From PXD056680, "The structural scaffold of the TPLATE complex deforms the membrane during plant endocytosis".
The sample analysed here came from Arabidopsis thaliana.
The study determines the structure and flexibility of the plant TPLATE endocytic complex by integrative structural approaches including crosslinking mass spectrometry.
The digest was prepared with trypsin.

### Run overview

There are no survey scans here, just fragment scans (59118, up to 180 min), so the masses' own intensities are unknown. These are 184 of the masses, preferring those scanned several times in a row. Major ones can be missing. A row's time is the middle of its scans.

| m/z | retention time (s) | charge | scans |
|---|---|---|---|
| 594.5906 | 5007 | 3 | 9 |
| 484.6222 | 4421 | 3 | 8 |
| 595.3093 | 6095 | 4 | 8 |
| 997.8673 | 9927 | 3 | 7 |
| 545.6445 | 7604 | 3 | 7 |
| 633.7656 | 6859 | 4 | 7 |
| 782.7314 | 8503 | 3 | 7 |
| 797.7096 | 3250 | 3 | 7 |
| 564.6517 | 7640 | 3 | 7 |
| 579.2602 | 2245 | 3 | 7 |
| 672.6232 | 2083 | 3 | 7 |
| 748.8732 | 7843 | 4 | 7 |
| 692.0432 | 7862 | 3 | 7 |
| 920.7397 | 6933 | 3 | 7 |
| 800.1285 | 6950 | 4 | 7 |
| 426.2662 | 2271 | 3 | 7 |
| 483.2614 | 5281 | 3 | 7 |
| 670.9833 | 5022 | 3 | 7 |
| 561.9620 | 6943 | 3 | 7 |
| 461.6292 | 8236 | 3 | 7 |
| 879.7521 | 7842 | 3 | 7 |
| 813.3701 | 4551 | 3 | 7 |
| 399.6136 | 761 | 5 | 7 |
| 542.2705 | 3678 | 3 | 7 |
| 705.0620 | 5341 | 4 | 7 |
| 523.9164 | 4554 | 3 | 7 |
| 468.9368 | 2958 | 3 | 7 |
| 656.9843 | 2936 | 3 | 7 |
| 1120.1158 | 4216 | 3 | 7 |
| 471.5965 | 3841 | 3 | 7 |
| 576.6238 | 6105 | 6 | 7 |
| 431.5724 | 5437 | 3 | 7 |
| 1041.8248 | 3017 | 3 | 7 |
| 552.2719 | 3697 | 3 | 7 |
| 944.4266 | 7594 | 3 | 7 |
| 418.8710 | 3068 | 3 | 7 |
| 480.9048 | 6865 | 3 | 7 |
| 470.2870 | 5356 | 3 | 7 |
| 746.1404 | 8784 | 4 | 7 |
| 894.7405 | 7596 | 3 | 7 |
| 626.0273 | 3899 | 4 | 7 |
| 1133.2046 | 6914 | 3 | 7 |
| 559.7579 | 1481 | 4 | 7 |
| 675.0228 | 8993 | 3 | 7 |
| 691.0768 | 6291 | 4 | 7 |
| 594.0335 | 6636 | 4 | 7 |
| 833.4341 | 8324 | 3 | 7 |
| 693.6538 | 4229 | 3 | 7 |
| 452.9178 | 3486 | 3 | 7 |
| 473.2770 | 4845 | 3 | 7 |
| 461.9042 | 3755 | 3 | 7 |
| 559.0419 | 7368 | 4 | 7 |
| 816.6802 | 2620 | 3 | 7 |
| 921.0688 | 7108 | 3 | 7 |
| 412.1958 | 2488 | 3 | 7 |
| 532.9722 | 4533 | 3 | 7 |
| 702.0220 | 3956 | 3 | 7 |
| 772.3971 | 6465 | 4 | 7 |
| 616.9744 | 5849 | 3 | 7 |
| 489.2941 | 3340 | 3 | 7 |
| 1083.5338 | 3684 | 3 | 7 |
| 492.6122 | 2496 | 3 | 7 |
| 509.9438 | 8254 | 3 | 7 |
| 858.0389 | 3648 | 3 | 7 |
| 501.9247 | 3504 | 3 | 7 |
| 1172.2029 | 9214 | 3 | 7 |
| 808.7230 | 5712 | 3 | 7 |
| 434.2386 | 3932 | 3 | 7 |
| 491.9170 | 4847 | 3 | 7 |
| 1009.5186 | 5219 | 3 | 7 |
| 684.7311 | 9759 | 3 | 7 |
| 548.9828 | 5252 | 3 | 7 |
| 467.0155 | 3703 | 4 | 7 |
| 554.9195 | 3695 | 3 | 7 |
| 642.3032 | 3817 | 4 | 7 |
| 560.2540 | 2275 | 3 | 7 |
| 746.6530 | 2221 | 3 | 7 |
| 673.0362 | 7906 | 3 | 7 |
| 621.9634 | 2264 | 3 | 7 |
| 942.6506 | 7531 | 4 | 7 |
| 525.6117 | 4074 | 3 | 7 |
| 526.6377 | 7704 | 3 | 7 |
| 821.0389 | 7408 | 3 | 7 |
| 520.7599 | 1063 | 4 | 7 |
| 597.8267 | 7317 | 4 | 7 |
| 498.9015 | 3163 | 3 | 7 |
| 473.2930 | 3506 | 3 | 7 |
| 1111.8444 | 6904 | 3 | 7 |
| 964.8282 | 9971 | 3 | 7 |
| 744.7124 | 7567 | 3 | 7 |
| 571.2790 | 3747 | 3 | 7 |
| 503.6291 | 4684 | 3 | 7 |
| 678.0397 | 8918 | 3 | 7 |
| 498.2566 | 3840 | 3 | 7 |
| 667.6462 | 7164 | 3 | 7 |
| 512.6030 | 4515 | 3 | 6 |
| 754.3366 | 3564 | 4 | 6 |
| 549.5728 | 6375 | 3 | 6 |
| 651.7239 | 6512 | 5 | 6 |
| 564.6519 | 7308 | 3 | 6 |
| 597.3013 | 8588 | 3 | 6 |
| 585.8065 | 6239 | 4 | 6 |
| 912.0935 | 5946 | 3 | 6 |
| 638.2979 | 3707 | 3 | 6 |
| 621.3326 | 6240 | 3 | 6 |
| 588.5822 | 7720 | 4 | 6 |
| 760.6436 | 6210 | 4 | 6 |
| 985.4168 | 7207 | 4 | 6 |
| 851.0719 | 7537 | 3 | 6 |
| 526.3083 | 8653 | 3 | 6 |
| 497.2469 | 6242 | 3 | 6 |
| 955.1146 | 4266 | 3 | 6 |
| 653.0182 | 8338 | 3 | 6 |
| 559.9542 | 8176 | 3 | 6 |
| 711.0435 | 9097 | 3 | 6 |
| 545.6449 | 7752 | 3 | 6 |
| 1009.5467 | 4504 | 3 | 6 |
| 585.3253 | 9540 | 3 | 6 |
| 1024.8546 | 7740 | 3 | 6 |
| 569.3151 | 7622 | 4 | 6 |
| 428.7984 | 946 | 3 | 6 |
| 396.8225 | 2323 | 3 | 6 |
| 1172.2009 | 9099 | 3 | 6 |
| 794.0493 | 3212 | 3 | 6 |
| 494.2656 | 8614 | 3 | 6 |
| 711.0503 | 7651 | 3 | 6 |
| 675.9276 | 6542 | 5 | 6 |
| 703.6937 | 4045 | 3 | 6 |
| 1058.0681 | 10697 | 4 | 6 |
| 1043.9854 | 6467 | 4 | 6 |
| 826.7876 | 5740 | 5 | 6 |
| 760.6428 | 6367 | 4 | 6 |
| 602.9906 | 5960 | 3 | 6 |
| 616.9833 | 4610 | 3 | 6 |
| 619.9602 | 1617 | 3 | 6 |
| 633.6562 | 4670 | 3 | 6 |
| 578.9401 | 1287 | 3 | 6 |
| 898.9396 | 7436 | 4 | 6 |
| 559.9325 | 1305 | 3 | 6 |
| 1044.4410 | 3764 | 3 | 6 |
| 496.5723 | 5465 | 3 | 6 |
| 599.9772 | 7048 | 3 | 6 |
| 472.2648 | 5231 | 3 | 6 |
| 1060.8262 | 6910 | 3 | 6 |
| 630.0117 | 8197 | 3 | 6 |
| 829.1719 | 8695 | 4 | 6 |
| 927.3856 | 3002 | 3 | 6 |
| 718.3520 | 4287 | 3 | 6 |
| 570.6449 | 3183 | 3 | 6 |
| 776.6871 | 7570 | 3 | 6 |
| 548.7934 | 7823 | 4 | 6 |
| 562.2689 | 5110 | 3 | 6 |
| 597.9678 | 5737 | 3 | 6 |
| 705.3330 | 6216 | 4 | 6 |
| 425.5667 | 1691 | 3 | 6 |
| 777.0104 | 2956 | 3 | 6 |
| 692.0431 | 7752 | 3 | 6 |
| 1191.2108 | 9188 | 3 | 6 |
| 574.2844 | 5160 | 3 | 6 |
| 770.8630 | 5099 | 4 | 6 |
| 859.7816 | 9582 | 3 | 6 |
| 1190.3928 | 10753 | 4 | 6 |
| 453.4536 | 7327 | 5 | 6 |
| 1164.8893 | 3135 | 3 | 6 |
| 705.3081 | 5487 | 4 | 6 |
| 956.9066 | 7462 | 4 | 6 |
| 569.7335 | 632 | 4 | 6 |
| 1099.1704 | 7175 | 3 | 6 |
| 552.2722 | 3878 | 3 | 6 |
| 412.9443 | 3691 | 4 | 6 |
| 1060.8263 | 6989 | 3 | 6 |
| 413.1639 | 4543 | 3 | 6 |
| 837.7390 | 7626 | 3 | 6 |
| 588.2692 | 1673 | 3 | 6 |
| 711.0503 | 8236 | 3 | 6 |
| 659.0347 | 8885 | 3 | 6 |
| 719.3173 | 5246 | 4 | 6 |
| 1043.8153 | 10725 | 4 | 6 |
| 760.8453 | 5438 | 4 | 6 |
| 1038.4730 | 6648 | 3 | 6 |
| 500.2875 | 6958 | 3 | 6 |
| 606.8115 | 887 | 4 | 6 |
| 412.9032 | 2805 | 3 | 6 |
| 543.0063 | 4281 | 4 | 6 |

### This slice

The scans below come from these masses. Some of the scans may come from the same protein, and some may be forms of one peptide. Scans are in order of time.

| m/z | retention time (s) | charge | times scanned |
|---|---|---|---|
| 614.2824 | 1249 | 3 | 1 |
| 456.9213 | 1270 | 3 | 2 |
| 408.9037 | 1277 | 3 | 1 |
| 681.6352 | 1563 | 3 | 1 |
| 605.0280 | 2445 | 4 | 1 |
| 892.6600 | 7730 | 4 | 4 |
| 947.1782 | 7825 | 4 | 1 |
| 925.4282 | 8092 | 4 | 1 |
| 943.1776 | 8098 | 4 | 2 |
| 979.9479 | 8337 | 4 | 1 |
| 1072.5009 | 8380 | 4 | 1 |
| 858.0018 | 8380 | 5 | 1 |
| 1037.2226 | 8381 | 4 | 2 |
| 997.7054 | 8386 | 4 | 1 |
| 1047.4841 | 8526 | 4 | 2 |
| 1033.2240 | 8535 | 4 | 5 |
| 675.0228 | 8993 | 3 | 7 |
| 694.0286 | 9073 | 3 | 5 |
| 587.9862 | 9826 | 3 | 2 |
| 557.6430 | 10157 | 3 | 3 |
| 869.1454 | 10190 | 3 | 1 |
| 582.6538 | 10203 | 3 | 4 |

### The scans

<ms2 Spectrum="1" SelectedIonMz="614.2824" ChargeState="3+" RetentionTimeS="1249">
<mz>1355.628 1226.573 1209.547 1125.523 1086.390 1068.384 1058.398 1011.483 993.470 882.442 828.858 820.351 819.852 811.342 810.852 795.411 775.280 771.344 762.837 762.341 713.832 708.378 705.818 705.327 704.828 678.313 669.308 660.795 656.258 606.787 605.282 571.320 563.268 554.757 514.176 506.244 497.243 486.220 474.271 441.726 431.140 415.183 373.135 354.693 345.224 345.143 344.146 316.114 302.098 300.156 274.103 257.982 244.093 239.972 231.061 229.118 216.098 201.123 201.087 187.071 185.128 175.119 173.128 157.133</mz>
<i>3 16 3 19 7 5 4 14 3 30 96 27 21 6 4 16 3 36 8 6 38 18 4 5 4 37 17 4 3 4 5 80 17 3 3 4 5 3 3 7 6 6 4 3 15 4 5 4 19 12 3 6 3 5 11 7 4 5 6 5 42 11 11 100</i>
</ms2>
Proposed sequence: ALDDAETNESSHPEGIR
Conf.: 0.99
From: SH3 domain-containing protein (AXX17_At2g06100, A0A178VS05)
Peak labels: 157.133 = a2, 175.119 = y1, 185.128 = b2, 187.071 = DA internal, 201.087 = AE internal, 201.123 = LD-CO internal, 216.098 = TN internal, 229.118 = LD internal, 231.061 = DD internal, 244.093 = NE internal, 300.156 = b3, 302.098 = DDA internal, 316.114 = DAE internal, 344.146 = LDD internal, 345.143 = ETN internal, 345.224 = y3, 354.693 = y6^2, 415.183 = b4, 431.140 = DDAE internal, 441.726 = y8^2, 474.271 = y4, 486.220 = b5, 497.243 = y9-H2O^2, 506.244 = y9^2, 554.757 = y10-NH3^2, 563.268 = y10^2, 571.320 = y5, 605.282 = y11-NH3^2, 669.308 = y12-H2O^2, 678.313 = y12^2, 704.828 = y13-H2O^2, 705.327 = y13-H2O^2 M+1, 708.378 = y6, 713.832 = y13^2, 762.341 = y14-H2O^2, 762.837 = y14-NH3^2, 771.344 = y14^2, 795.411 = y7, 819.852 = y15-H2O^2, 820.351 = y15-NH3^2, 828.858 = y15^2, 882.442 = y8, 993.470 = y9-H2O, 1011.483 = y9, 1125.523 = y10, 1209.547 = y11-NH3, 1226.573 = y11, 1355.628 = y12

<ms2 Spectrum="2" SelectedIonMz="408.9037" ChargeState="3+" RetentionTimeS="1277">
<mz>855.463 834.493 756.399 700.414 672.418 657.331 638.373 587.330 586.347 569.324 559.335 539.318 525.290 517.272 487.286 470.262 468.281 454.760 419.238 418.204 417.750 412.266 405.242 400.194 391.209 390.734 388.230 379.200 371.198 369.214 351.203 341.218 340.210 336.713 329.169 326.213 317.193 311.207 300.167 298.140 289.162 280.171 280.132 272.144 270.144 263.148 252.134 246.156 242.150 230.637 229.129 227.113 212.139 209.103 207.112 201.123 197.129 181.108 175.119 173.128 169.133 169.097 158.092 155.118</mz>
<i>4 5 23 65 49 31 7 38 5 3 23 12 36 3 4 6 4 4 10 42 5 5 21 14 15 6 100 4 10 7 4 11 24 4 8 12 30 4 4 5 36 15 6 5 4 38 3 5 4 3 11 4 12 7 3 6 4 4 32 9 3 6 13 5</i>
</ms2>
Proposed sequence: FSRPVLHAAAR
Conf.: 0.99
From: SH3 domain-containing protein (AXX17_At2g06100, A0A178VS05)
Peak labels: 158.092 = y1-NH3, 169.133 = PV-CO internal, 175.119 = y1, 181.108 = HA-CO internal, 197.129 = PV internal, 207.112 = a2, 209.103 = HA internal, 229.129 = y2-NH3, 246.156 = y2, 263.148 = y5^2, 300.167 = y3-NH3, 317.193 = y3, 388.230 = y4, 391.209 = b3, 417.750 = y8^2, 419.238 = b7^2, 454.760 = b8^2, 487.286 = y9-NH3^2, 525.290 = y5, 539.318 = y10^2, 559.335 = a5, 569.324 = b5-H2O, 587.330 = b5, 638.373 = y6, 672.418 = a6, 700.414 = b6, 834.493 = y8

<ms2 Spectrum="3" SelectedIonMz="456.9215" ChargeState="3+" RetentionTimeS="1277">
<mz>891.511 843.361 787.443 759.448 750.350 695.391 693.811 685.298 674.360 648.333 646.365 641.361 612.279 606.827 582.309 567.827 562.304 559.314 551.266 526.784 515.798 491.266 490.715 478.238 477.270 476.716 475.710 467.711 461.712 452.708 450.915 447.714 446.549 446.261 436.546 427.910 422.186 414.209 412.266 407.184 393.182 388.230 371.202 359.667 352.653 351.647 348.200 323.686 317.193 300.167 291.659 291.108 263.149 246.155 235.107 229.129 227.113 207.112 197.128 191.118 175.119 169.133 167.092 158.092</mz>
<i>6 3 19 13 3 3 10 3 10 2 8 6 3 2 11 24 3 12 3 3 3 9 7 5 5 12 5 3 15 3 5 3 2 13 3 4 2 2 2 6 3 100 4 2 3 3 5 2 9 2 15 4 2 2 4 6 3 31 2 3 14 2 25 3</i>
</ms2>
Compared with scan 2, this peptide measures about 144.05 Da heavier. The peaks in common include scan 2's y1, y2, y3 and y4. Moved by the same mass, divided by the ion's charge: that scan's b7^2 to 491.266 (b8^2 here), b8^2 to 526.784 (b9^2 here).
Proposed sequence: SFSRPVLH[Carbamidomethyl]AAAR
Conf.: 0.90
From: SH3 domain-containing protein (AXX17_At2g06100, A0A178VS05)
Peak labels: 158.092 = y1-NH3, 169.133 = PV-CO internal, 175.119 = y1, 197.128 = PV internal, 207.112 = a2, 229.129 = y2-NH3, 235.107 = b2, 246.155 = y2, 291.659 = y5^2, 300.167 = y3-NH3, 317.193 = y3, 348.200 = y6^2, 371.202 = y4-NH3, 388.230 = y4, 427.910 = y11^3, 446.261 = y8^2, 450.915 = parent-H2O^3, 478.238 = b4, 491.266 = b8^2, 515.798 = y9-NH3^2, 526.784 = b9^2, 559.314 = y10-NH3^2, 562.304 = b10^2, 567.827 = y10^2, 582.309 = y5, 641.361 = y11^2, 646.365 = a6, 674.360 = b6, 695.391 = y6, 759.448 = a7, 787.443 = b7, 891.511 = y8

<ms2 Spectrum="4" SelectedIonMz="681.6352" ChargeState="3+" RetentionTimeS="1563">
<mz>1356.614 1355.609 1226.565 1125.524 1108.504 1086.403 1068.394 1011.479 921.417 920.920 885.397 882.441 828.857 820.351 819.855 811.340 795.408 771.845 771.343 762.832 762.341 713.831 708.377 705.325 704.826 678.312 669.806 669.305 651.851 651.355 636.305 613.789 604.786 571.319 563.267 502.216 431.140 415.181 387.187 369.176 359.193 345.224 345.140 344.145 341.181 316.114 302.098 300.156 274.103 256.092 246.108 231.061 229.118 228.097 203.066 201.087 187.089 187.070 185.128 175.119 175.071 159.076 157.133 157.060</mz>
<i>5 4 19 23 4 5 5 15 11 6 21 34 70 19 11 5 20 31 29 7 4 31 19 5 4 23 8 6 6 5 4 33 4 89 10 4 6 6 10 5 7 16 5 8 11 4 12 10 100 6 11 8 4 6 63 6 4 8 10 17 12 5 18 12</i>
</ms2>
Against scan 1, the neutral mass is about 202.06 Da heavier. Recurring here: that scan's y10, y10^2, y11, y12, y12^2, y13^2, y14^2 and y15^2. Moved by the same mass: scan 1's b2 to 387.187 (b4 here), b3 to 502.216 (b5 here).
Proposed sequence: SDALDDAETNESSHPEGIR
Conf.: 0.99
From: SH3 domain-containing protein (AXX17_At2g06100, A0A178VS05)
Peak labels: 157.133 = AL-CO internal, 159.076 = DA-CO internal, 175.071 = a2, 175.119 = y1, 185.128 = AL internal, 187.070 = DA internal, 201.087 = AE internal, 203.066 = b2, 229.118 = LD internal, 231.061 = DD internal, 246.108 = a3, 256.092 = b3-H2O, 274.103 = b3, 300.156 = DAL internal, 302.098 = DDA internal, 316.114 = DAE internal, 344.145 = LDD internal, 345.140 = ETN internal, 345.224 = y3, 359.193 = a4, 369.176 = b4-H2O, 387.187 = b4, 415.181 = DALD internal, 431.140 = DDAE internal, 502.216 = b5, 563.267 = y10^2, 571.319 = y5, 604.786 = y11-H2O^2, 613.789 = y11^2, 669.305 = y12-H2O^2, 669.806 = y12-H2O^2 M+1, 678.312 = y12^2, 704.826 = y13-H2O^2, 705.325 = y13-H2O^2 M+1, 708.377 = y6, 713.831 = y13^2, 762.341 = y14-H2O^2, 762.832 = y14-NH3^2, 771.343 = y14^2, 771.845 = y14^2 M+1, 795.408 = y7, 819.855 = y15-H2O^2, 820.351 = y15-NH3^2, 828.857 = y15^2, 882.441 = y8, 885.397 = y16^2, 920.920 = y17^2, 921.417 = y17^2 M+1, 1011.479 = y9, 1108.504 = y10-NH3, 1125.524 = y10, 1226.565 = y11, 1355.609 = y12, 1356.614 = y12 M+1

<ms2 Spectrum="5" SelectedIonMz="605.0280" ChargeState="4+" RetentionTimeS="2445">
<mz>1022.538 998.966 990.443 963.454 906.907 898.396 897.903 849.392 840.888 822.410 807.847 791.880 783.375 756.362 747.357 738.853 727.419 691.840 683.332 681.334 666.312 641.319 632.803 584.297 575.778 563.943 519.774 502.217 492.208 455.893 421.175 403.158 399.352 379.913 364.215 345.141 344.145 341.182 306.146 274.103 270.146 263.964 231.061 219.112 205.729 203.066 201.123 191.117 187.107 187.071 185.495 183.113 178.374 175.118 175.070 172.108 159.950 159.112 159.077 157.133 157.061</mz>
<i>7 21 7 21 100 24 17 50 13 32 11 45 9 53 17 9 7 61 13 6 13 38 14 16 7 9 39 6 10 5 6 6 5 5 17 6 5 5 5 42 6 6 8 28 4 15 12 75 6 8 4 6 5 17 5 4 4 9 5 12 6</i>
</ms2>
Proposed sequence: AFSDALDDAETNESSHPEGIRR
Conf.: 0.99
From: SH3 domain-containing protein (AXX17_At2g06100, A0A178VS05)
Peak labels: 157.061 = SS-H2O internal, 159.077 = DA-CO internal, 175.070 = SS internal, 175.118 = y1, 187.071 = DA internal, 191.117 = a2, 203.066 = SD internal, 219.112 = b2, 231.061 = DD internal, 274.103 = SDA internal, 306.146 = b3, 344.145 = LDD internal, 345.141 = ETN internal, 364.215 = y6^2, 403.158 = b4-H2O, 421.175 = b4, 492.208 = b5, 519.774 = y9^2, 575.778 = y10-NH3^2, 584.297 = y10^2, 632.803 = y11-NH3^2, 641.319 = y11^2, 666.312 = y18^3, 683.332 = y12-NH3^2, 691.840 = y12^2, 727.419 = y6, 747.357 = y13-H2O^2, 756.362 = y13^2, 791.880 = y14^2, 840.888 = y15-NH3^2, 849.392 = y15^2, 897.903 = y16-H2O^2, 898.396 = y16-NH3^2, 906.907 = y16^2, 963.454 = y17^2, 998.966 = y18^2

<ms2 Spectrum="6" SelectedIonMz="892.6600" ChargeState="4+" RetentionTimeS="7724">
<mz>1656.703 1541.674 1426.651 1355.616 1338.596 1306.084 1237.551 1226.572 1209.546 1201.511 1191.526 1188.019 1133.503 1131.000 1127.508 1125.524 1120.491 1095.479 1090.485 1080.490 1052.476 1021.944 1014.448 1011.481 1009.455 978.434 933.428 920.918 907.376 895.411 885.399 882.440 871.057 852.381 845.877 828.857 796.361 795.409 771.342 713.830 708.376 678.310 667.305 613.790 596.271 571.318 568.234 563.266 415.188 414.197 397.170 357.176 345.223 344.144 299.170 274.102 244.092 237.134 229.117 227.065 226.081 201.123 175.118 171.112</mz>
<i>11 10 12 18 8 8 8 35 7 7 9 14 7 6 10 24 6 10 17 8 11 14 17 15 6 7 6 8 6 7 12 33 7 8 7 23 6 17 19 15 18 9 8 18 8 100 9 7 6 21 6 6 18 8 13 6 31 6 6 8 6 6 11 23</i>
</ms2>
Compared with scan 4, the neutral mass is about 1524.73 Da heavier. Shared peaks include that scan's y11, y11^2, y12, y12^2, y13^2, y15^2, y16^2 and y17^2.
Proposed sequence: GLQDIDESVHVNAFSDALDDAETNESSHPEGIR
Conf.: 0.99
From: SH3 domain-containing protein (AXX17_At2g06100, A0A178VS05)
Peak labels: 171.112 = b2, 175.118 = y1, 201.123 = DI-CO internal, 229.117 = DI internal, 237.134 = VH internal, 244.092 = QD internal, 274.102 = SDA internal, 299.170 = b3, 344.144 = DID internal, 345.223 = y3, 357.176 = LQD internal, 397.170 = b4-NH3, 414.197 = b4, 563.266 = y10^2, 571.318 = y5, 613.790 = y11^2, 678.310 = y12^2, 708.376 = y6, 713.830 = y13^2, 795.409 = y7, 828.857 = y15^2, 871.057 = y24^3, 882.440 = y8, 885.399 = y16^2, 920.918 = y17^2, 978.434 = y18^2, 1011.481 = y9, 1014.448 = y28^3, 1021.944 = y19^2, 1090.485 = y30^3, 1095.479 = y20^2, 1125.524 = y10, 1131.000 = y21^2, 1188.019 = y22^2, 1209.546 = y11-NH3, 1226.572 = y11, 1237.551 = y23^2, 1306.084 = y24^2, 1338.596 = y12-NH3, 1355.616 = y12, 1426.651 = y13, 1541.674 = y14, 1656.703 = y15

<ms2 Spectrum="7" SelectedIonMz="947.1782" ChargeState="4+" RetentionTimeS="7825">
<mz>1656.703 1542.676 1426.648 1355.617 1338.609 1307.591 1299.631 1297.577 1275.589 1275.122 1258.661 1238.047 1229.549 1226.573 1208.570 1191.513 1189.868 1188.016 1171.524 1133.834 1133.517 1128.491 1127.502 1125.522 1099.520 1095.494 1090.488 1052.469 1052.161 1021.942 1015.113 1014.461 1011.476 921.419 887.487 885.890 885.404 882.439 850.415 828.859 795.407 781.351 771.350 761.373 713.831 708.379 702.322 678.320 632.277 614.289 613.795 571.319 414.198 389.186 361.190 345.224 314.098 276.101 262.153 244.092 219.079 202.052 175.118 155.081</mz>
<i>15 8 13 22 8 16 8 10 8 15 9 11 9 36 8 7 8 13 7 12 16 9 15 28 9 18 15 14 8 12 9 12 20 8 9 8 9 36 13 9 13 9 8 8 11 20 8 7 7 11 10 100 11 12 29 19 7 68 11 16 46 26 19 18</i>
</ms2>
Compared with scan 6, the neutral mass is about 218.07 Da heavier. Shared peaks include that scan's y15, y15^2, y16^2, y19^2, y20^2, y22^2, y28^3 and y30^3. Shifted by that mass: scan 6's b2 to 389.186 (b4 here), b4 to 632.277 (b6 here).
Proposed sequence: AM[Oxidation]GLQDIDESVHVNAFSDALDDAETNESSHPEGIR
Conf.: 0.99
From: SH3 domain-containing protein (AXX17_At2g06100, A0A178VS05)
Peak labels: 155.081 = b2-CH4SO, 175.118 = y1, 219.079 = b2, 244.092 = QD internal, 276.101 = b3, 345.224 = y3, 361.190 = a4, 389.186 = b4, 414.198 = GLQD internal, 571.319 = y5, 613.795 = y11^2, 614.289 = y17^3, 632.277 = b6, 678.320 = y12^2, 708.379 = y6, 713.831 = y13^2, 771.350 = y14^2, 795.407 = y7, 828.859 = y15^2, 882.439 = y8, 885.404 = y16^2, 1011.476 = y9, 1014.461 = y28^3, 1021.942 = y19^2, 1052.161 = y29^3, 1090.488 = y30^3, 1095.494 = y20^2, 1125.522 = y10, 1171.524 = b22-H2O^2, 1188.016 = y22^2, 1189.868 = y33^3, 1208.570 = y11-H2O, 1226.573 = y11, 1297.577 = y24-NH3^2, 1338.609 = y12-NH3, 1355.617 = y12, 1426.648 = y13, 1656.703 = y15

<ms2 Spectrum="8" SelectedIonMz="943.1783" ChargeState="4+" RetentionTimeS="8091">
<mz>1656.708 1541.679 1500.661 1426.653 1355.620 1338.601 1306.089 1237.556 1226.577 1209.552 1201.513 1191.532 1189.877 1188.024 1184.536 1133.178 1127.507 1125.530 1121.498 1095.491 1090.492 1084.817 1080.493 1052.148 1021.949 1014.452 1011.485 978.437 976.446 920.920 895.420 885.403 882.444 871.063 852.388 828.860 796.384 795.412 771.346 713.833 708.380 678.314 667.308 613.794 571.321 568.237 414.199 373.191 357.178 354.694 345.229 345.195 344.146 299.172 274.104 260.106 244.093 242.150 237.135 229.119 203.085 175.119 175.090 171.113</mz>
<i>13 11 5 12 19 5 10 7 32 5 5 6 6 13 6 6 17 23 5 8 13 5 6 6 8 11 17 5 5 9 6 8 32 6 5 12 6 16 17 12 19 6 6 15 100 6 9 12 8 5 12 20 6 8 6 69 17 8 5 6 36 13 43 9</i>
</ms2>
Relative to scan 7, this peptide measures about 16.00 Da lighter. Recurring here: scan 7's y16^2, y19^2, y20^2, y22^2, y28^3, y29^3, y30^3 and y33^3. Shifted by that mass: that scan's b2 to 203.085, b3 to 260.106, b4 to 373.191.
Proposed sequence: AMGLQDIDESVHVNAFSDALDDAETNESSHPEGIR
Conf.: 0.99
From: SH3 domain-containing protein (AXX17_At2g06100, A0A178VS05)
Peak labels: 171.113 = GL internal, 175.090 = a2, 175.119 = y1, 203.085 = b2, 229.119 = DI internal, 237.135 = VH internal, 242.150 = LQ internal, 244.093 = QD internal, 260.106 = b3, 274.104 = SDA internal, 299.172 = GLQ internal, 344.146 = DID internal, 345.195 = a4, 345.229 = y3, 354.694 = y6^2, 357.178 = LQD internal, 373.191 = b4, 414.199 = GLQD internal, 571.321 = y5, 613.794 = y11^2, 678.314 = y12^2, 708.380 = y6, 713.833 = y13^2, 771.346 = y14^2, 795.412 = y7, 828.860 = y15^2, 871.063 = y24^3, 882.444 = y8, 885.403 = y16^2, 920.920 = y17^2, 978.437 = y18^2, 1011.485 = y9, 1014.452 = y28^3, 1021.949 = y19^2, 1052.148 = y29^3, 1090.492 = y30^3, 1095.491 = y20^2, 1125.530 = y10, 1133.178 = y31^3, 1188.024 = y22^2, 1189.877 = y33^3, 1209.552 = y11-NH3, 1226.577 = y11, 1237.556 = y23^2, 1306.089 = y24^2, 1338.601 = y12-NH3, 1355.620 = y12, 1426.653 = y13, 1541.679 = y14, 1656.708 = y15

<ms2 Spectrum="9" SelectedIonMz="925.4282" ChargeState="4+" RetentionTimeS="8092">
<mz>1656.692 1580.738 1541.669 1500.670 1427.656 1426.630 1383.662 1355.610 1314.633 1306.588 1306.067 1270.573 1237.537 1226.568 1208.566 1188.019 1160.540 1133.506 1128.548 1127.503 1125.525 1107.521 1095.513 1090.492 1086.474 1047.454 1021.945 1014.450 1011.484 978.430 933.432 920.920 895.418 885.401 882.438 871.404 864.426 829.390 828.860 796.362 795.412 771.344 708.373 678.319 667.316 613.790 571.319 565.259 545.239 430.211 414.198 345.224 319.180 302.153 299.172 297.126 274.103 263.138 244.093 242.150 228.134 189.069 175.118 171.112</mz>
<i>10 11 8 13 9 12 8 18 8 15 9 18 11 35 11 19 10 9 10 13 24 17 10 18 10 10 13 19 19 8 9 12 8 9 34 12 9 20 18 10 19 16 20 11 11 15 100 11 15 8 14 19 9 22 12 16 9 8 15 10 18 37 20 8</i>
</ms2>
Compared with scan 8, this peptide measures about 71.00 Da lighter. Shared peaks include that scan's y17^2, y18^2, y19^2, y22^2, y23^2, y24^2, y28^3 and y30^3.
Proposed sequence: MGLQDIDESVHVNAFSDALDDAETNESSHPEGIR
Conf.: 0.90
From: SH3 domain-containing protein (AXX17_At2g06100, A0A178VS05)
Peak labels: 171.112 = GL internal, 175.118 = y1, 189.069 = b2, 242.150 = LQ internal, 244.093 = QD internal, 274.103 = SDA internal, 299.172 = GLQ internal, 302.153 = b3, 345.224 = y3, 414.198 = GLQD internal, 430.211 = b4, 545.239 = b5, 571.319 = y5, 613.790 = y11^2, 678.319 = y12^2, 708.373 = y6, 771.344 = y14^2, 795.412 = y7, 828.860 = y15^2, 864.426 = y8-H2O, 882.438 = y8, 885.401 = y16^2, 920.920 = y17^2, 978.430 = y18^2, 1011.484 = y9, 1014.450 = y28^3, 1021.945 = y19^2, 1086.474 = y20-H2O^2, 1090.492 = y30^3, 1107.521 = y10-H2O, 1125.525 = y10, 1188.019 = y22^2, 1208.566 = y11-H2O, 1226.568 = y11, 1237.537 = y23^2, 1306.067 = y24^2, 1306.588 = b12-H2O, 1355.610 = y12, 1426.630 = y13, 1541.669 = y14, 1656.692 = y15

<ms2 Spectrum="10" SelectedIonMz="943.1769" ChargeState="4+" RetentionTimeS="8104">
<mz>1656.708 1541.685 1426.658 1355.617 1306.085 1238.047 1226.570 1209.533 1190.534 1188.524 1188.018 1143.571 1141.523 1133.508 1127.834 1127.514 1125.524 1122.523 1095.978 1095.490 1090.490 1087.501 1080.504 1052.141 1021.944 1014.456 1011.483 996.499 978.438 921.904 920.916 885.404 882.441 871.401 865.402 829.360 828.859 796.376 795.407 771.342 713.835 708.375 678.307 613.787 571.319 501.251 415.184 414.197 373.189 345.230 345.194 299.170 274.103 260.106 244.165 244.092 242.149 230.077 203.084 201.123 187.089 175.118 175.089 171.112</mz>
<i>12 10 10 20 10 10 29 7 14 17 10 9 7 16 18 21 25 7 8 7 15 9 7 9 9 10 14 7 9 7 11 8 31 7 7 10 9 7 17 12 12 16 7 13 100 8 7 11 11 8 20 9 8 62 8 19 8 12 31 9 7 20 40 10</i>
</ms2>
Same precursor as scan 8 and at about the same time. Shared peaks include scan 8's y18^2, y19^2, y20^2, y22^2, y24^2, y28^3, y29^3 and y30^3.
Proposed sequence: AMGLQDIDESVHVNAFSDALDDAETNESSHPEGIR
Conf.: 0.99
From: SH3 domain-containing protein (AXX17_At2g06100, A0A178VS05)
Peak labels: 171.112 = GL internal, 175.089 = a2, 175.118 = y1, 203.084 = b2, 242.149 = LQ internal, 244.092 = QD internal, 260.106 = b3, 274.103 = SDA internal, 299.170 = GLQ internal, 345.194 = a4, 345.230 = y3, 373.189 = b4, 414.197 = GLQD internal, 415.184 = DALD internal, 501.251 = b5, 571.319 = y5, 613.787 = y11^2, 678.307 = y12^2, 708.375 = y6, 713.835 = y13^2, 771.342 = y14^2, 795.407 = y7, 828.859 = y15^2, 829.360 = y15^2 M+1, 865.402 = y8-NH3, 882.441 = y8, 885.404 = y16^2, 920.916 = y17^2, 978.438 = y18^2, 1011.483 = y9, 1014.456 = y28^3, 1021.944 = y19^2, 1052.141 = y29^3, 1090.490 = y30^3, 1095.490 = y20^2, 1125.524 = y10, 1141.523 = b11-H2O, 1188.018 = y22^2, 1188.524 = y22^2 M+1, 1209.533 = y11-NH3, 1226.570 = y11, 1306.085 = y24^2, 1355.617 = y12, 1426.658 = y13, 1541.685 = y14, 1656.708 = y15

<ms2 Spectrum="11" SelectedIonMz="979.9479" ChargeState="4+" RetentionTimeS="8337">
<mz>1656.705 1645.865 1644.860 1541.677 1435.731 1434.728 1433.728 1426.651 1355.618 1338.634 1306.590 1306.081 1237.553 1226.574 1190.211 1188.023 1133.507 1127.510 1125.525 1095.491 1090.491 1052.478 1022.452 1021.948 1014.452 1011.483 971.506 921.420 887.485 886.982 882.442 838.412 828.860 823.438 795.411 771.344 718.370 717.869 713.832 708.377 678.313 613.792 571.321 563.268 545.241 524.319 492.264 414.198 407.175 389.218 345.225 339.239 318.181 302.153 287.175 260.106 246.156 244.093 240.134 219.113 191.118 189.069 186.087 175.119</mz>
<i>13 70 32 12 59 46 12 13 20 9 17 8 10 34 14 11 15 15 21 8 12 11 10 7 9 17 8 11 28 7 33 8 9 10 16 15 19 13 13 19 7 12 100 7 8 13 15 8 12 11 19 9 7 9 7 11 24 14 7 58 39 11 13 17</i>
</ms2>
Compared with scan 8, this peptide measures about 147.08 Da heavier. The peaks in common include that scan's y15^2, y19^2, y20^2, y22^2, y23^2, y24^2, y28^3 and y30^3. Shifted by that mass: scan 8's b3 to 407.175 (b4 here).
Proposed sequence: FAMGLQDIDESVHVNAFSDALDDAETNESSHPEGIR
Conf.: 0.99
From: SH3 domain-containing protein (AXX17_At2g06100, A0A178VS05)
Peak labels: 175.119 = y1, 186.087 = NA internal, 189.069 = MG internal, 191.118 = a2, 219.113 = b2, 244.093 = QD internal, 260.106 = AMG internal, 302.153 = MGL internal, 345.225 = y3, 407.175 = b4, 414.198 = GLQD internal, 563.268 = y10^2, 571.321 = y5, 613.792 = y11^2, 678.313 = y12^2, 708.377 = y6, 713.832 = y13^2, 771.344 = y14^2, 795.411 = y7, 828.860 = y15^2, 882.442 = y8, 1011.483 = y9, 1014.452 = y28^3, 1021.948 = y19^2, 1022.452 = y19^2 M+1, 1090.491 = y30^3, 1095.491 = y20^2, 1125.525 = y10, 1188.023 = y22^2, 1226.574 = y11, 1237.553 = y23^2, 1306.081 = y24^2, 1306.590 = b12, 1355.618 = y12, 1426.651 = y13, 1541.677 = y14, 1656.705 = y15

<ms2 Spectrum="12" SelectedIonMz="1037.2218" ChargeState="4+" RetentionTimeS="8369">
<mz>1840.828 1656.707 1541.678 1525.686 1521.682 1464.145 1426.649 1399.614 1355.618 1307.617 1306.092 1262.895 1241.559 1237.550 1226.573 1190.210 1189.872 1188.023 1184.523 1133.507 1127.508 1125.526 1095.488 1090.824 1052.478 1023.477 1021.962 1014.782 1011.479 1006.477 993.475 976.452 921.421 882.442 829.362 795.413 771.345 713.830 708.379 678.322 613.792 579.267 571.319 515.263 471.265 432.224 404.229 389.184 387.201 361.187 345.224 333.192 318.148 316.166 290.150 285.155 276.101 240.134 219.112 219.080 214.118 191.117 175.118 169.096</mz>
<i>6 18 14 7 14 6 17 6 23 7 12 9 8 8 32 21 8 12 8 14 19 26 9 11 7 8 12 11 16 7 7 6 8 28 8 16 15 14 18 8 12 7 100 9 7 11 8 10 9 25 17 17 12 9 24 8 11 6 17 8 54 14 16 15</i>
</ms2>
Relative to scan 7, this peptide measures about 360.17 Da heavier. Recurring here: scan 7's y12, y13, y13^2, y14^2, y15, y20^2, y22^2 and y33^3.
Proposed sequence: AAAFAM[Oxidation]GLQDIDESVHVNAFSDALDDAETNESSHPEGIR
Conf.: 0.98
From: SH3 domain-containing protein (AXX17_At2g06100, A0A178VS05)
Peak labels: 175.118 = y1, 191.117 = AF-CO internal, 214.118 = b3, 219.080 = AM[Oxidation] internal, 219.112 = AF internal, 276.101 = AM[Oxidation]G internal, 285.155 = VNA internal, 290.150 = AAF internal, 318.148 = M[Oxidation]GL internal, 333.192 = a4, 345.224 = y3, 361.187 = b4, 389.184 = AM[Oxidation]GL internal, 404.229 = a5, 432.224 = b5, 515.263 = b6-CH4SO, 571.319 = y5, 613.792 = y11^2, 708.379 = y6, 713.830 = y13^2, 771.345 = y14^2, 795.413 = y7, 882.442 = y8, 993.475 = y9-H2O, 1011.479 = y9, 1095.488 = y20^2, 1125.526 = y10, 1188.023 = y22^2, 1189.872 = y33^3, 1190.210 = y33^3 M+1, 1226.573 = y11, 1237.550 = y23^2, 1306.092 = y24^2, 1355.618 = y12, 1426.649 = y13, 1541.678 = y14, 1656.707 = y15, 1840.828 = y17

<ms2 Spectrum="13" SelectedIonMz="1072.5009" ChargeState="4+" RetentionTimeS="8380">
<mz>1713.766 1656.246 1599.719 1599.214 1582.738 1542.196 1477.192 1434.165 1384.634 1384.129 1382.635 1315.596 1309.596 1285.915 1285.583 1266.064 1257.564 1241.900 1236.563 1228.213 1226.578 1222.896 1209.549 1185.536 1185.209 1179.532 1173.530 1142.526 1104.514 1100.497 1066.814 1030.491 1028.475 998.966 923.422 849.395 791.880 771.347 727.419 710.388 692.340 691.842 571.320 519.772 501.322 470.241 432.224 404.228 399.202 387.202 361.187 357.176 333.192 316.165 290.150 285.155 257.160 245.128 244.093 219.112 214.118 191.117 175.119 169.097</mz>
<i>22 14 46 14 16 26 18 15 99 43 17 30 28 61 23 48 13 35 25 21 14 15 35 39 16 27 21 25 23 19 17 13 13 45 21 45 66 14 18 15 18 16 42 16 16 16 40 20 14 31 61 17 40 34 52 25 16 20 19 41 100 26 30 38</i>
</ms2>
Proposed sequence: AAAFAMGLQDIDESVHVNAFSDALDDAETNESSHPEGIRR picked at isotope +1
Conf.: 0.98
From: SH3 domain-containing protein (AXX17_At2g06100, A0A178VS05)
Peak labels: 175.119 = y1, 191.117 = AF-CO internal, 214.118 = b3, 219.112 = AF internal, 244.093 = QD internal, 285.155 = VNA internal, 290.150 = AAF internal, 333.192 = a4, 357.176 = LQD internal, 361.187 = b4, 404.228 = a5, 432.224 = b5, 501.322 = y4, 519.772 = y9^2, 691.842 = y12^2, 692.340 = y12^2 M+1, 710.388 = y6-NH3, 727.419 = y6, 791.880 = y14^2, 849.395 = y15^2, 998.966 = y18^2, 1142.526 = y31^3, 1173.530 = y21^2, 1185.209 = y32^3, 1185.536 = y32^3 M+1, 1222.896 = y33^3, 1241.900 = y34^3, 1257.564 = y23-NH3^2, 1266.064 = y23^2, 1285.583 = y35^3, 1285.915 = y35^3 M+1, 1315.596 = y24^2, 1384.129 = y25^2, 1384.634 = y25^2 M+1, 1477.192 = y27^2, 1582.738 = y14, 1599.214 = y29^2, 1599.719 = y29^2 M+1

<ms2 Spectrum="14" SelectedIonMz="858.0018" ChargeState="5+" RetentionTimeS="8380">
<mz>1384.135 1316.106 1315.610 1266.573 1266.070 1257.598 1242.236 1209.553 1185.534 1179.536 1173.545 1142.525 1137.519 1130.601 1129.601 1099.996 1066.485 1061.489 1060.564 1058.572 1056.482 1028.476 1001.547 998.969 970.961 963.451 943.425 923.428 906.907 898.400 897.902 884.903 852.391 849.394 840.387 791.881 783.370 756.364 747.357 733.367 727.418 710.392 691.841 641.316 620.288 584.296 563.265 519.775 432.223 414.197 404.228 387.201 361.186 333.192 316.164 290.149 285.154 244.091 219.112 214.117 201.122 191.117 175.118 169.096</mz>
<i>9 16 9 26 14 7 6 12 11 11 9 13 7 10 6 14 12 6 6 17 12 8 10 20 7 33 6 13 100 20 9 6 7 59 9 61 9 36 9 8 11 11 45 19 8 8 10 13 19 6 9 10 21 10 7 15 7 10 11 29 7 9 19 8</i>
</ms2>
Relative to scan 5, the neutral mass is about 1868.89 Da heavier. Recurring here: scan 5's y11^2, y12^2, y13^2, y14^2, y15^2, y16^2, y17^2 and y18^2.
Proposed sequence: AAAFAMGLQDIDESVHVNAFSDALDDAETNESSHPEGIRR
Conf.: 0.99
From: SH3 domain-containing protein (AXX17_At2g06100, A0A178VS05)
Peak labels: 175.118 = y1, 191.117 = AF-CO internal, 214.117 = b3, 219.112 = AF internal, 244.091 = QD internal, 285.154 = VNA internal, 290.149 = AAF internal, 333.192 = a4, 361.186 = b4, 404.228 = a5, 414.197 = GLQD internal, 432.223 = b5, 519.775 = y9^2, 563.265 = b6, 584.296 = y10^2, 620.288 = b7, 641.316 = y11^2, 691.841 = y12^2, 710.392 = y6-NH3, 727.418 = y6, 733.367 = b8, 747.357 = y13-H2O^2, 756.364 = y13^2, 783.370 = y14-NH3^2, 791.881 = y14^2, 840.387 = y15-H2O^2, 849.394 = y15^2, 897.902 = y16-H2O^2, 898.400 = y16-NH3^2, 906.907 = y16^2, 963.451 = y17^2, 970.961 = b19^2, 998.969 = y18^2, 1056.482 = y19^2, 1066.485 = y29^3, 1099.996 = y20^2, 1142.525 = y31^3, 1266.070 = y23^2, 1266.573 = y23^2 M+1, 1315.610 = y24^2, 1316.106 = y24^2 M+1, 1384.135 = y25^2

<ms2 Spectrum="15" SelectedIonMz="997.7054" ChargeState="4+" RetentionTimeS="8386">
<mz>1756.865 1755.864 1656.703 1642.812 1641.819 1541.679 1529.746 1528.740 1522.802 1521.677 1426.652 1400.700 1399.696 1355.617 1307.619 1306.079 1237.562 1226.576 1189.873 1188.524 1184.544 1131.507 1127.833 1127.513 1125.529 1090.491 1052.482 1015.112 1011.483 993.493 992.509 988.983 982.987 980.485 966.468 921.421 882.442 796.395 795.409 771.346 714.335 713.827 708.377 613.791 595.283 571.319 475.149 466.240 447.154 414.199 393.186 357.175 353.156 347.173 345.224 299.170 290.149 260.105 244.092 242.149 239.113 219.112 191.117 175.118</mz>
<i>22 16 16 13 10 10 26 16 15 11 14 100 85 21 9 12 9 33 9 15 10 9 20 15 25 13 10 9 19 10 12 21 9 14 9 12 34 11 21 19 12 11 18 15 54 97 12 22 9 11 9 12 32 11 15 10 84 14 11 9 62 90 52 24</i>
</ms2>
Compared with scan 11, this peptide measures about 71.03 Da heavier. Recurring here: scan 11's y13, y13^2, y14, y14^2, y15, y23^2, y24^2 and y30^3. Shifted by that mass: that scan's b2 to 290.149 (b3 here).
Proposed sequence: AFAMGLQDIDESVHVNAFSDALDDAETNESSHPEGIR
Conf.: 0.99
From: SH3 domain-containing protein (AXX17_At2g06100, A0A178VS05)
Peak labels: 175.118 = y1, 191.117 = a2, 219.112 = b2, 242.149 = LQ internal, 244.092 = QD internal, 260.105 = AMG internal, 290.149 = b3, 299.170 = GLQ internal, 345.224 = y3, 357.175 = LQD internal, 414.199 = GLQD internal, 571.319 = y5, 613.791 = y11^2, 708.377 = y6, 713.827 = y13^2, 714.335 = y13^2 M+1, 771.346 = y14^2, 795.409 = y7, 882.442 = y8, 1011.483 = y9, 1090.491 = y30^3, 1125.529 = y10, 1189.873 = y33^3, 1226.576 = y11, 1237.562 = y23^2, 1306.079 = y24^2, 1355.617 = y12, 1426.652 = y13, 1541.679 = y14, 1656.703 = y15

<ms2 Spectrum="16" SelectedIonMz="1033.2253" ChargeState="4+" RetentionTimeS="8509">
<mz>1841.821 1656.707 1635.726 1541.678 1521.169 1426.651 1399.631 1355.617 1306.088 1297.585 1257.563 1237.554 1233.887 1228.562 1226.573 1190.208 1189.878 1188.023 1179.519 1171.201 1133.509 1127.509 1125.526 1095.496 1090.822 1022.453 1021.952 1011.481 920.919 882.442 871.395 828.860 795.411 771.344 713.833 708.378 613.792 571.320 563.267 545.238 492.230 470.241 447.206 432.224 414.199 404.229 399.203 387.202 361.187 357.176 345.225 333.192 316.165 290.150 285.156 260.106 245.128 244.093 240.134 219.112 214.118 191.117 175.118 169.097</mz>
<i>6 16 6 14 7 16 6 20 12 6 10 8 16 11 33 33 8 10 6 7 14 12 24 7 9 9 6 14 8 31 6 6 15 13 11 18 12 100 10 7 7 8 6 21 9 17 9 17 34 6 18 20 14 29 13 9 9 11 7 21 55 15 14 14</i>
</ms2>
Against scan 12, the neutral mass is about 15.99 Da lighter. Shared peaks include that scan's y13^2, y14, y14^2, y15, y22^2, y23^2, y24^2 and y33^3.
Proposed sequence: AAAFAMGLQDIDESVHVNAFSDALDDAETNESSHPEGIR
Conf.: 0.99
From: SH3 domain-containing protein (AXX17_At2g06100, A0A178VS05)
Peak labels: 175.118 = y1, 191.117 = AF-CO internal, 214.118 = b3, 219.112 = AF internal, 244.093 = QD internal, 260.106 = AMG internal, 285.156 = VNA internal, 290.150 = AAF internal, 333.192 = a4, 345.225 = y3, 357.176 = LQD internal, 361.187 = b4, 404.229 = a5, 414.199 = GLQD internal, 432.224 = b5, 563.267 = b6, 571.320 = y5, 613.792 = y11^2, 708.378 = y6, 713.833 = y13^2, 771.344 = y14^2, 795.411 = y7, 828.860 = y15^2, 882.442 = y8, 920.919 = y17^2, 1011.481 = y9, 1021.952 = y19^2, 1022.453 = y19^2 M+1, 1125.526 = y10, 1179.519 = y22-NH3^2, 1188.023 = y22^2, 1189.878 = y33^3, 1190.208 = y33^3 M+1, 1226.573 = y11, 1237.554 = y23^2, 1297.585 = y24-NH3^2, 1306.088 = y24^2, 1355.617 = y12, 1426.651 = y13, 1521.169 = y28^2, 1541.678 = y14, 1656.707 = y15

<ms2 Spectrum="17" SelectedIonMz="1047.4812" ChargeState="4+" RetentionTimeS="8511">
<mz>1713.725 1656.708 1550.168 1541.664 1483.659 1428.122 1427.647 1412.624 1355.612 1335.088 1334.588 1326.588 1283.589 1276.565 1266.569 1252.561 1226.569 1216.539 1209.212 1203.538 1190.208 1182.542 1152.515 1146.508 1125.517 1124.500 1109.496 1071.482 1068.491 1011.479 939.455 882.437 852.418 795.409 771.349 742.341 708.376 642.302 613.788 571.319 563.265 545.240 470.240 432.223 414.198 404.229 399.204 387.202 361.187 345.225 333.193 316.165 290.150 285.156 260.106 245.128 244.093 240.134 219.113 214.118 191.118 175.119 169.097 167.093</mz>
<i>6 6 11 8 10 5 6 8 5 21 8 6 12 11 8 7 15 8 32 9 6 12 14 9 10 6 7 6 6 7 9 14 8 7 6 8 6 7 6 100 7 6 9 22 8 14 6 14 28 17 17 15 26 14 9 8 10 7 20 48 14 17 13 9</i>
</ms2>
Proposed sequence: AAAFAMGLQDIDESVHVNAFSDALDDAETNE[Carbamidomethyl]SSHPEGIR
Conf.: 0.25
Other contenders: AAAFAMGLQDIDESVH[Carbamidomethyl]VNAFSDALDDAETNESSHPEGIR (prob. 0.10); AAAFAMGLQDIDESVHVNAFSDALDDAE[Carbamidomethyl]TNESSHPEGIR (prob. 0.05); AAAFAMGLQDIDESVHVNAFSD[Carbamidomethyl]ALDDAETNESSHPEGIR (prob. 0.05)
Same sequence; the site is what is uncertain.
From: SH3 domain-containing protein (AXX17_At2g06100, A0A178VS05), if the peptide is right
Peak labels, assuming the first: 175.119 = y1, 191.118 = AF-CO internal, 214.118 = b3, 219.113 = AF internal, 244.093 = QD internal, 260.106 = AMG internal, 285.156 = VNA internal, 290.150 = AAF internal, 333.193 = a4, 345.225 = y3, 361.187 = b4, 404.229 = a5, 414.198 = GLQD internal, 432.223 = b5, 563.265 = b6, 571.319 = y5, 642.302 = y11^2, 708.376 = y6, 742.341 = y13^2, 795.409 = y7, 882.437 = y8, 1109.496 = y30^3, 1182.542 = y10, 1216.539 = y22^2, 1252.561 = y34^3, 1266.569 = y11-NH3, 1283.589 = y11, 1334.588 = y24^2, 1335.088 = y24^2 M+1, 1412.624 = y12, 1427.647 = y26^2, 1483.659 = y13, 1713.725 = y15

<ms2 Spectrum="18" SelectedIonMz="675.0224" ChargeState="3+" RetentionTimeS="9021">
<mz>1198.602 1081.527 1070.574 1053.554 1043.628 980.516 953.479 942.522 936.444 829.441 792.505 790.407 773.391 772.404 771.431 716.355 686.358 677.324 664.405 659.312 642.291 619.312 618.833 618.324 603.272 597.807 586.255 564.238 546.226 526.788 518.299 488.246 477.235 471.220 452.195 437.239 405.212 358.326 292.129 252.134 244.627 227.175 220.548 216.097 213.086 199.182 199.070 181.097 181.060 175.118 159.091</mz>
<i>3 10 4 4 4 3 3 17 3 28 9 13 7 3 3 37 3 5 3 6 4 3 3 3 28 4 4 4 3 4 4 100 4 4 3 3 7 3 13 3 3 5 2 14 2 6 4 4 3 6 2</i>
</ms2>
Proposed sequence: SQFNSILYQLLLDPSER
Conf.: 0.99
From: SH3 domain-containing protein (AXX17_At2g06100, A0A178VS05)
Peak labels: 175.118 = y1, 199.070 = b2-NH3, 199.182 = IL-CO internal, 213.086 = DP internal, 216.097 = b2, 227.175 = IL internal, 244.627 = y4^2, 292.129 = YQ internal, 405.212 = LYQ internal, 471.220 = y4-NH3, 488.246 = y4, 518.299 = ILYQ internal, 526.788 = y9-H2O^2, 546.226 = b5-H2O, 564.238 = b5, 603.272 = y5, 659.312 = b6-H2O, 677.324 = b6, 716.355 = y6, 772.404 = b7-H2O, 790.407 = b7, 829.441 = y7, 936.444 = b8-NH3, 942.522 = y8, 953.479 = b8, 1053.554 = y9-NH3, 1070.574 = y9, 1081.527 = b9

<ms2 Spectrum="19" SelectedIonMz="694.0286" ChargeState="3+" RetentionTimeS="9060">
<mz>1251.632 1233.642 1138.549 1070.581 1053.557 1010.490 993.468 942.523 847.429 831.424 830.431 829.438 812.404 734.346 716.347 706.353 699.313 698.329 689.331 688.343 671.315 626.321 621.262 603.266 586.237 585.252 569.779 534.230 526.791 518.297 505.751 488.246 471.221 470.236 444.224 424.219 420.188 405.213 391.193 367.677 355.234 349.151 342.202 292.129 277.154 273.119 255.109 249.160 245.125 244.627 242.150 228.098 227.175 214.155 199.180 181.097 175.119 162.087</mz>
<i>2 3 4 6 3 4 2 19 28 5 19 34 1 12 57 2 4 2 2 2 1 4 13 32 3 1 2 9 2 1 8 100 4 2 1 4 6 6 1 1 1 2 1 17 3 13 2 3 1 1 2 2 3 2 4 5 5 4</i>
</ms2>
Against scan 18, this peptide measures about 57.02 Da heavier. The peaks in common include that scan's y1, y4, y4^2, y5, y7, y8 and y9. Shifted by that mass: that scan's b2 to 273.119, b5 to 621.262, b6 to 734.346, b7 to 847.429, b8 to 1010.490.
Proposed sequence: [Carbamidomethyl]-SQFNSILYQLLLDPSER
Conf.: 0.70
From: SH3 domain-containing protein (AXX17_At2g06100, A0A178VS05), if the peptide is right
Peak labels: 175.119 = y1, 199.180 = IL-CO internal, 214.155 = QL-CO internal, 227.175 = IL internal, 242.150 = QL internal, 244.627 = y4^2, 245.125 = a2, 249.160 = LY-CO internal, 255.109 = b2-H2O, 273.119 = b2, 277.154 = LY internal, 292.129 = YQ internal, 342.202 = LLD internal, 349.151 = FNS internal, 355.234 = QLL internal, 391.193 = y3, 405.213 = LYQ internal, 420.188 = b3, 470.236 = y4-H2O, 471.221 = y4-NH3, 488.246 = y4, 518.297 = ILYQ internal, 526.791 = y9-H2O^2, 534.230 = b4, 603.266 = y5, 621.262 = b5, 706.353 = a6, 734.346 = b6, 829.438 = y7, 847.429 = b7, 942.523 = y8, 993.468 = b8-NH3, 1010.490 = b8, 1053.557 = y9-NH3, 1070.581 = y9, 1138.549 = b9, 1233.642 = y10, 1251.632 = b10

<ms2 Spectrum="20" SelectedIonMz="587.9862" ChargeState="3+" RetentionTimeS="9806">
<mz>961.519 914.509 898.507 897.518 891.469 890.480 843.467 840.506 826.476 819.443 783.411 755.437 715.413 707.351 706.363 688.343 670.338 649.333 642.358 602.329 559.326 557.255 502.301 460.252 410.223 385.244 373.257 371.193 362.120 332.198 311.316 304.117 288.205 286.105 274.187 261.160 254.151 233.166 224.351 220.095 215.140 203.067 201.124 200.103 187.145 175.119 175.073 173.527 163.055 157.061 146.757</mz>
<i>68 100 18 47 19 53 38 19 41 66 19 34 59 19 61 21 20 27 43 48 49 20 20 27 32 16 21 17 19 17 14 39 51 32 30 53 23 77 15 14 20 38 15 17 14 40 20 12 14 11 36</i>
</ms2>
Proposed sequence: SDTIASLLAALM[Oxidation]E[Carbamidomethyl]VVR
Conf.: 0.75
From: SH3 domain-containing protein (AXX17_At2g06100, A0A178VS05), if the peptide is right
Peak labels: 175.073 = a2, 175.119 = y1, 203.067 = b2, 274.187 = y2, 286.105 = b3-H2O, 304.117 = b3, 373.257 = y3, 385.244 = IASL internal, 410.223 = y6^2, 557.255 = b6-H2O, 559.326 = y4, 642.358 = y5-CH4SO, 670.338 = b7-H2O, 688.343 = b7, 706.363 = y5, 819.443 = y6, 890.480 = y7, 897.518 = y8-CH4SO, 961.519 = y8

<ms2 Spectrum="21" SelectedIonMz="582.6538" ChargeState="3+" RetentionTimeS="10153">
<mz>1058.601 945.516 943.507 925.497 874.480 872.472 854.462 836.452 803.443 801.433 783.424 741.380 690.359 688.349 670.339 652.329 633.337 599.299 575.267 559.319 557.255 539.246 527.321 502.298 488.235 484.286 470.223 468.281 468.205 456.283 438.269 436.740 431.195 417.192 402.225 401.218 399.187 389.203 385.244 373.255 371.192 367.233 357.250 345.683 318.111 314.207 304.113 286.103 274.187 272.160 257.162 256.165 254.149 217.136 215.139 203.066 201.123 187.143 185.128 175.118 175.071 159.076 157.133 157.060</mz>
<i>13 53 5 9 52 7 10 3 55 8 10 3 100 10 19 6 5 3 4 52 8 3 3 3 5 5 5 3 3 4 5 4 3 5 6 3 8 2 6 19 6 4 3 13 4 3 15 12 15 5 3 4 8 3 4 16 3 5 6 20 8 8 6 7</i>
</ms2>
Proposed sequence: SDTIASLLAALM[Carbamidomethyl]EVVR
Conf.: 0.45
Other contenders: SDTIASLLAALME[Carbamidomethyl]VVR (prob. 0.30)
Same sequence; the site is what is uncertain.
From: SH3 domain-containing protein (AXX17_At2g06100, A0A178VS05), if the peptide is right
Peak labels, assuming the first: 157.133 = IA-CO internal, 159.076 = AS internal, 175.071 = a2, 175.118 = y1, 185.128 = IA internal, 187.143 = TI-CO internal, 201.123 = SL internal, 203.066 = b2, 215.139 = TI internal, 254.149 = IAS-H2O internal, 256.165 = LAA internal, 257.162 = y2-NH3, 272.160 = IAS internal, 274.187 = y2, 286.103 = b3-H2O, 304.113 = b3, 314.207 = SLL internal, 318.111 = M[Carbamidomethyl]E internal, 345.683 = y5^2, 373.255 = y3, 385.244 = IASL internal, 399.187 = b4-H2O, 402.225 = y6^2, 431.195 = LM[Carbamidomethyl]E internal, 470.223 = b5-H2O, 484.286 = y4-H2O, 488.235 = b5, 502.298 = y4, 557.255 = b6-H2O, 575.267 = b6, 670.339 = b7-H2O, 688.349 = b7, 690.359 = y5, 783.424 = b8-H2O, 801.433 = b8, 803.443 = y6, 854.462 = b9-H2O, 872.472 = b9, 874.480 = y7, 925.497 = b10-H2O, 943.507 = b10, 945.516 = y8, 1058.601 = y9

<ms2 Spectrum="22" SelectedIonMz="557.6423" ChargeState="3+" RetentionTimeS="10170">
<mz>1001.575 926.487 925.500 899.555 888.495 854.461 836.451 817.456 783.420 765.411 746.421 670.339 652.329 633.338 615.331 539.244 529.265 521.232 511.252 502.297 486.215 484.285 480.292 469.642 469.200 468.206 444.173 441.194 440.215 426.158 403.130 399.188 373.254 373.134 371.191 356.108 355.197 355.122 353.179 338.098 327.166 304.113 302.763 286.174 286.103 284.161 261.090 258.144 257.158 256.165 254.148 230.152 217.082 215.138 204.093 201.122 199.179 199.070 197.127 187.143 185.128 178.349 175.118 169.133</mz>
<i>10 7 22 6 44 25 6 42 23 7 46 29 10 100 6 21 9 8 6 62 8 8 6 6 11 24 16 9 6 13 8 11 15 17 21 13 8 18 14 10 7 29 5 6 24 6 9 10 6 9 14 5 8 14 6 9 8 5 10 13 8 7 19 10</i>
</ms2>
Proposed sequence: SDTIAS[Dehydrated]LLAALMEVVR
Conf.: 0.75
Other contenders: SD[Dehydrated]TIASLLAALMEVVR (prob. 0.05)
Same sequence; the site is what is uncertain.
From: SH3 domain-containing protein (AXX17_At2g06100, A0A178VS05), if the peptide is right
Peak labels, assuming the first: 175.118 = y1, 185.128 = IA internal, 187.143 = TI-CO internal, 197.127 = TI-H2O internal, 199.070 = DT-H2O internal, 215.138 = TI internal, 217.082 = DT internal, 254.148 = IAS[Dehydrated] internal, 256.165 = LAA internal, 257.158 = y2-NH3, 261.090 = ME internal, 286.103 = b3-H2O, 286.174 = TIA internal, 304.113 = b3, 355.197 = TIAS[Dehydrated] internal, 373.254 = y3, 399.188 = b4-H2O, 484.285 = y4-H2O, 502.297 = y4, 539.244 = b6-H2O, 615.331 = y5-H2O, 633.338 = y5, 652.329 = b7-H2O, 670.339 = b7, 746.421 = y6, 765.411 = b8-H2O, 783.420 = b8, 817.456 = y7, 836.451 = b9-H2O, 854.461 = b9, 888.495 = y8, 925.500 = b10, 1001.575 = y9

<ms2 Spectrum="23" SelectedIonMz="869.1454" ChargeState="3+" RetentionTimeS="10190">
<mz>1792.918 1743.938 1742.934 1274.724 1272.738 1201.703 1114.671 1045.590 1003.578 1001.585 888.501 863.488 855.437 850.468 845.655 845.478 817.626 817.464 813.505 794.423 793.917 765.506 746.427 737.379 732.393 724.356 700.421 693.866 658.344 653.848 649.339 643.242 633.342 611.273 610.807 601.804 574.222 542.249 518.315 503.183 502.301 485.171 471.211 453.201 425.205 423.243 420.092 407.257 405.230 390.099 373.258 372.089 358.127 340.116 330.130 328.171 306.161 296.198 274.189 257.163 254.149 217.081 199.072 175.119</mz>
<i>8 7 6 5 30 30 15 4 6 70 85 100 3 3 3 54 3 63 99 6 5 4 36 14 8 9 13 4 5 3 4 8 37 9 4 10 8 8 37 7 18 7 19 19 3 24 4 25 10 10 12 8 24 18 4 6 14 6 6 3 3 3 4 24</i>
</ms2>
Proposed sequence: TSSISAGPGRSDTIASLLAALMEVVR picked at isotope +3
Conf.: 0.90
From: SH3 domain-containing protein (AXX17_At2g06100, A0A178VS05)
Peak labels: 175.119 = y1, 257.163 = y2-NH3, 274.189 = y2, 373.258 = y3, 502.301 = y4, 633.342 = y5, 746.427 = y6, 817.464 = y7, 888.501 = y8, 1001.585 = y9, 1114.671 = y10, 1201.703 = y11, 1272.738 = y12

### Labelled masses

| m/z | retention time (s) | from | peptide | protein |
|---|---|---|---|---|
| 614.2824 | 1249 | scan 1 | ALDDAETNESSHPEGIR | SH3 domain-containing protein (A0A178VS05) |
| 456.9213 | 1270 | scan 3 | SFSRPVLH[Carbamidomethyl]AAAR | SH3 domain-containing protein (A0A178VS05) |
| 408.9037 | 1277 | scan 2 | FSRPVLHAAAR | SH3 domain-containing protein (A0A178VS05) |
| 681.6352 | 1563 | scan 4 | SDALDDAETNESSHPEGIR | SH3 domain-containing protein (A0A178VS05) |
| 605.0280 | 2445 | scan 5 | AFSDALDDAETNESSHPEGIRR | SH3 domain-containing protein (A0A178VS05) |
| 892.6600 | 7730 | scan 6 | GLQDIDESVHVNAFSDALDDAETNESSHPEGIR | SH3 domain-containing protein (A0A178VS05) |
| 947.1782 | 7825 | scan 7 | AM[Oxidation]GLQDIDESVHVNAFSDALDDAETNESSHPEGIR | SH3 domain-containing protein (A0A178VS05) |
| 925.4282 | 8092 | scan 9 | MGLQDIDESVHVNAFSDALDDAETNESSHPEGIR | SH3 domain-containing protein (A0A178VS05) |
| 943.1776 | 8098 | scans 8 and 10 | AMGLQDIDESVHVNAFSDALDDAETNESSHPEGIR | SH3 domain-containing protein (A0A178VS05) |
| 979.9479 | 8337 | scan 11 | FAMGLQDIDESVHVNAFSDALDDAETNESSHPEGIR | SH3 domain-containing protein (A0A178VS05) |
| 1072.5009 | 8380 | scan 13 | AAAFAMGLQDIDESVHVNAFSDALDDAETNESSHPEGIRR picked at isotope +1 | SH3 domain-containing protein (A0A178VS05) |
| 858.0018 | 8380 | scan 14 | AAAFAMGLQDIDESVHVNAFSDALDDAETNESSHPEGIRR | SH3 domain-containing protein (A0A178VS05) |
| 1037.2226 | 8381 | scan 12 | AAAFAM[Oxidation]GLQDIDESVHVNAFSDALDDAETNESSHPEGIR | SH3 domain-containing protein (A0A178VS05) |
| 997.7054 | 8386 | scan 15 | AFAMGLQDIDESVHVNAFSDALDDAETNESSHPEGIR | SH3 domain-containing protein (A0A178VS05) |
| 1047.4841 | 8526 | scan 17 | AAAFAMGLQDIDESVHVNAFSDALDDAETNE[Carbamidomethyl]SSHPEGIR (only a guess) | SH3 domain-containing protein (A0A178VS05), if the peptide is right |
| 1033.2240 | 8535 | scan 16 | AAAFAMGLQDIDESVHVNAFSDALDDAETNESSHPEGIR | SH3 domain-containing protein (A0A178VS05) |
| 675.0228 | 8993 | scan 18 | SQFNSILYQLLLDPSER | SH3 domain-containing protein (A0A178VS05) |
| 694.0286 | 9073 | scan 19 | [Carbamidomethyl]-SQFNSILYQLLLDPSER (uncertain) | SH3 domain-containing protein (A0A178VS05), if the peptide is right |
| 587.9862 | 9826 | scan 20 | SDTIASLLAALM[Oxidation]E[Carbamidomethyl]VVR (uncertain) | SH3 domain-containing protein (A0A178VS05), if the peptide is right |
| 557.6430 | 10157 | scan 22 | SDTIAS[Dehydrated]LLAALMEVVR (uncertain) | SH3 domain-containing protein (A0A178VS05), if the peptide is right |
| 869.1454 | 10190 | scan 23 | TSSISAGPGRSDTIASLLAALMEVVR picked at isotope +3 | SH3 domain-containing protein (A0A178VS05) |
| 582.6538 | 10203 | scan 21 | SDTIASLLAALM[Carbamidomethyl]EVVR (only a guess) | SH3 domain-containing protein (A0A178VS05), if the peptide is right |

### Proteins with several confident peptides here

- Scans 1, 2, 3, 4, 5, 6, 7, 8, 9, 10, 11, 12, 13, 14, 15, 16, 18 and 23: 14 peptides of SH3 domain-containing protein (AXX17_At2g06100, A0A178VS05). These scans cover residues 391-407, 478-489 and 499-564 of its 1196 residues. Scans 17, 19, 20, 21 and 22 may belong here too.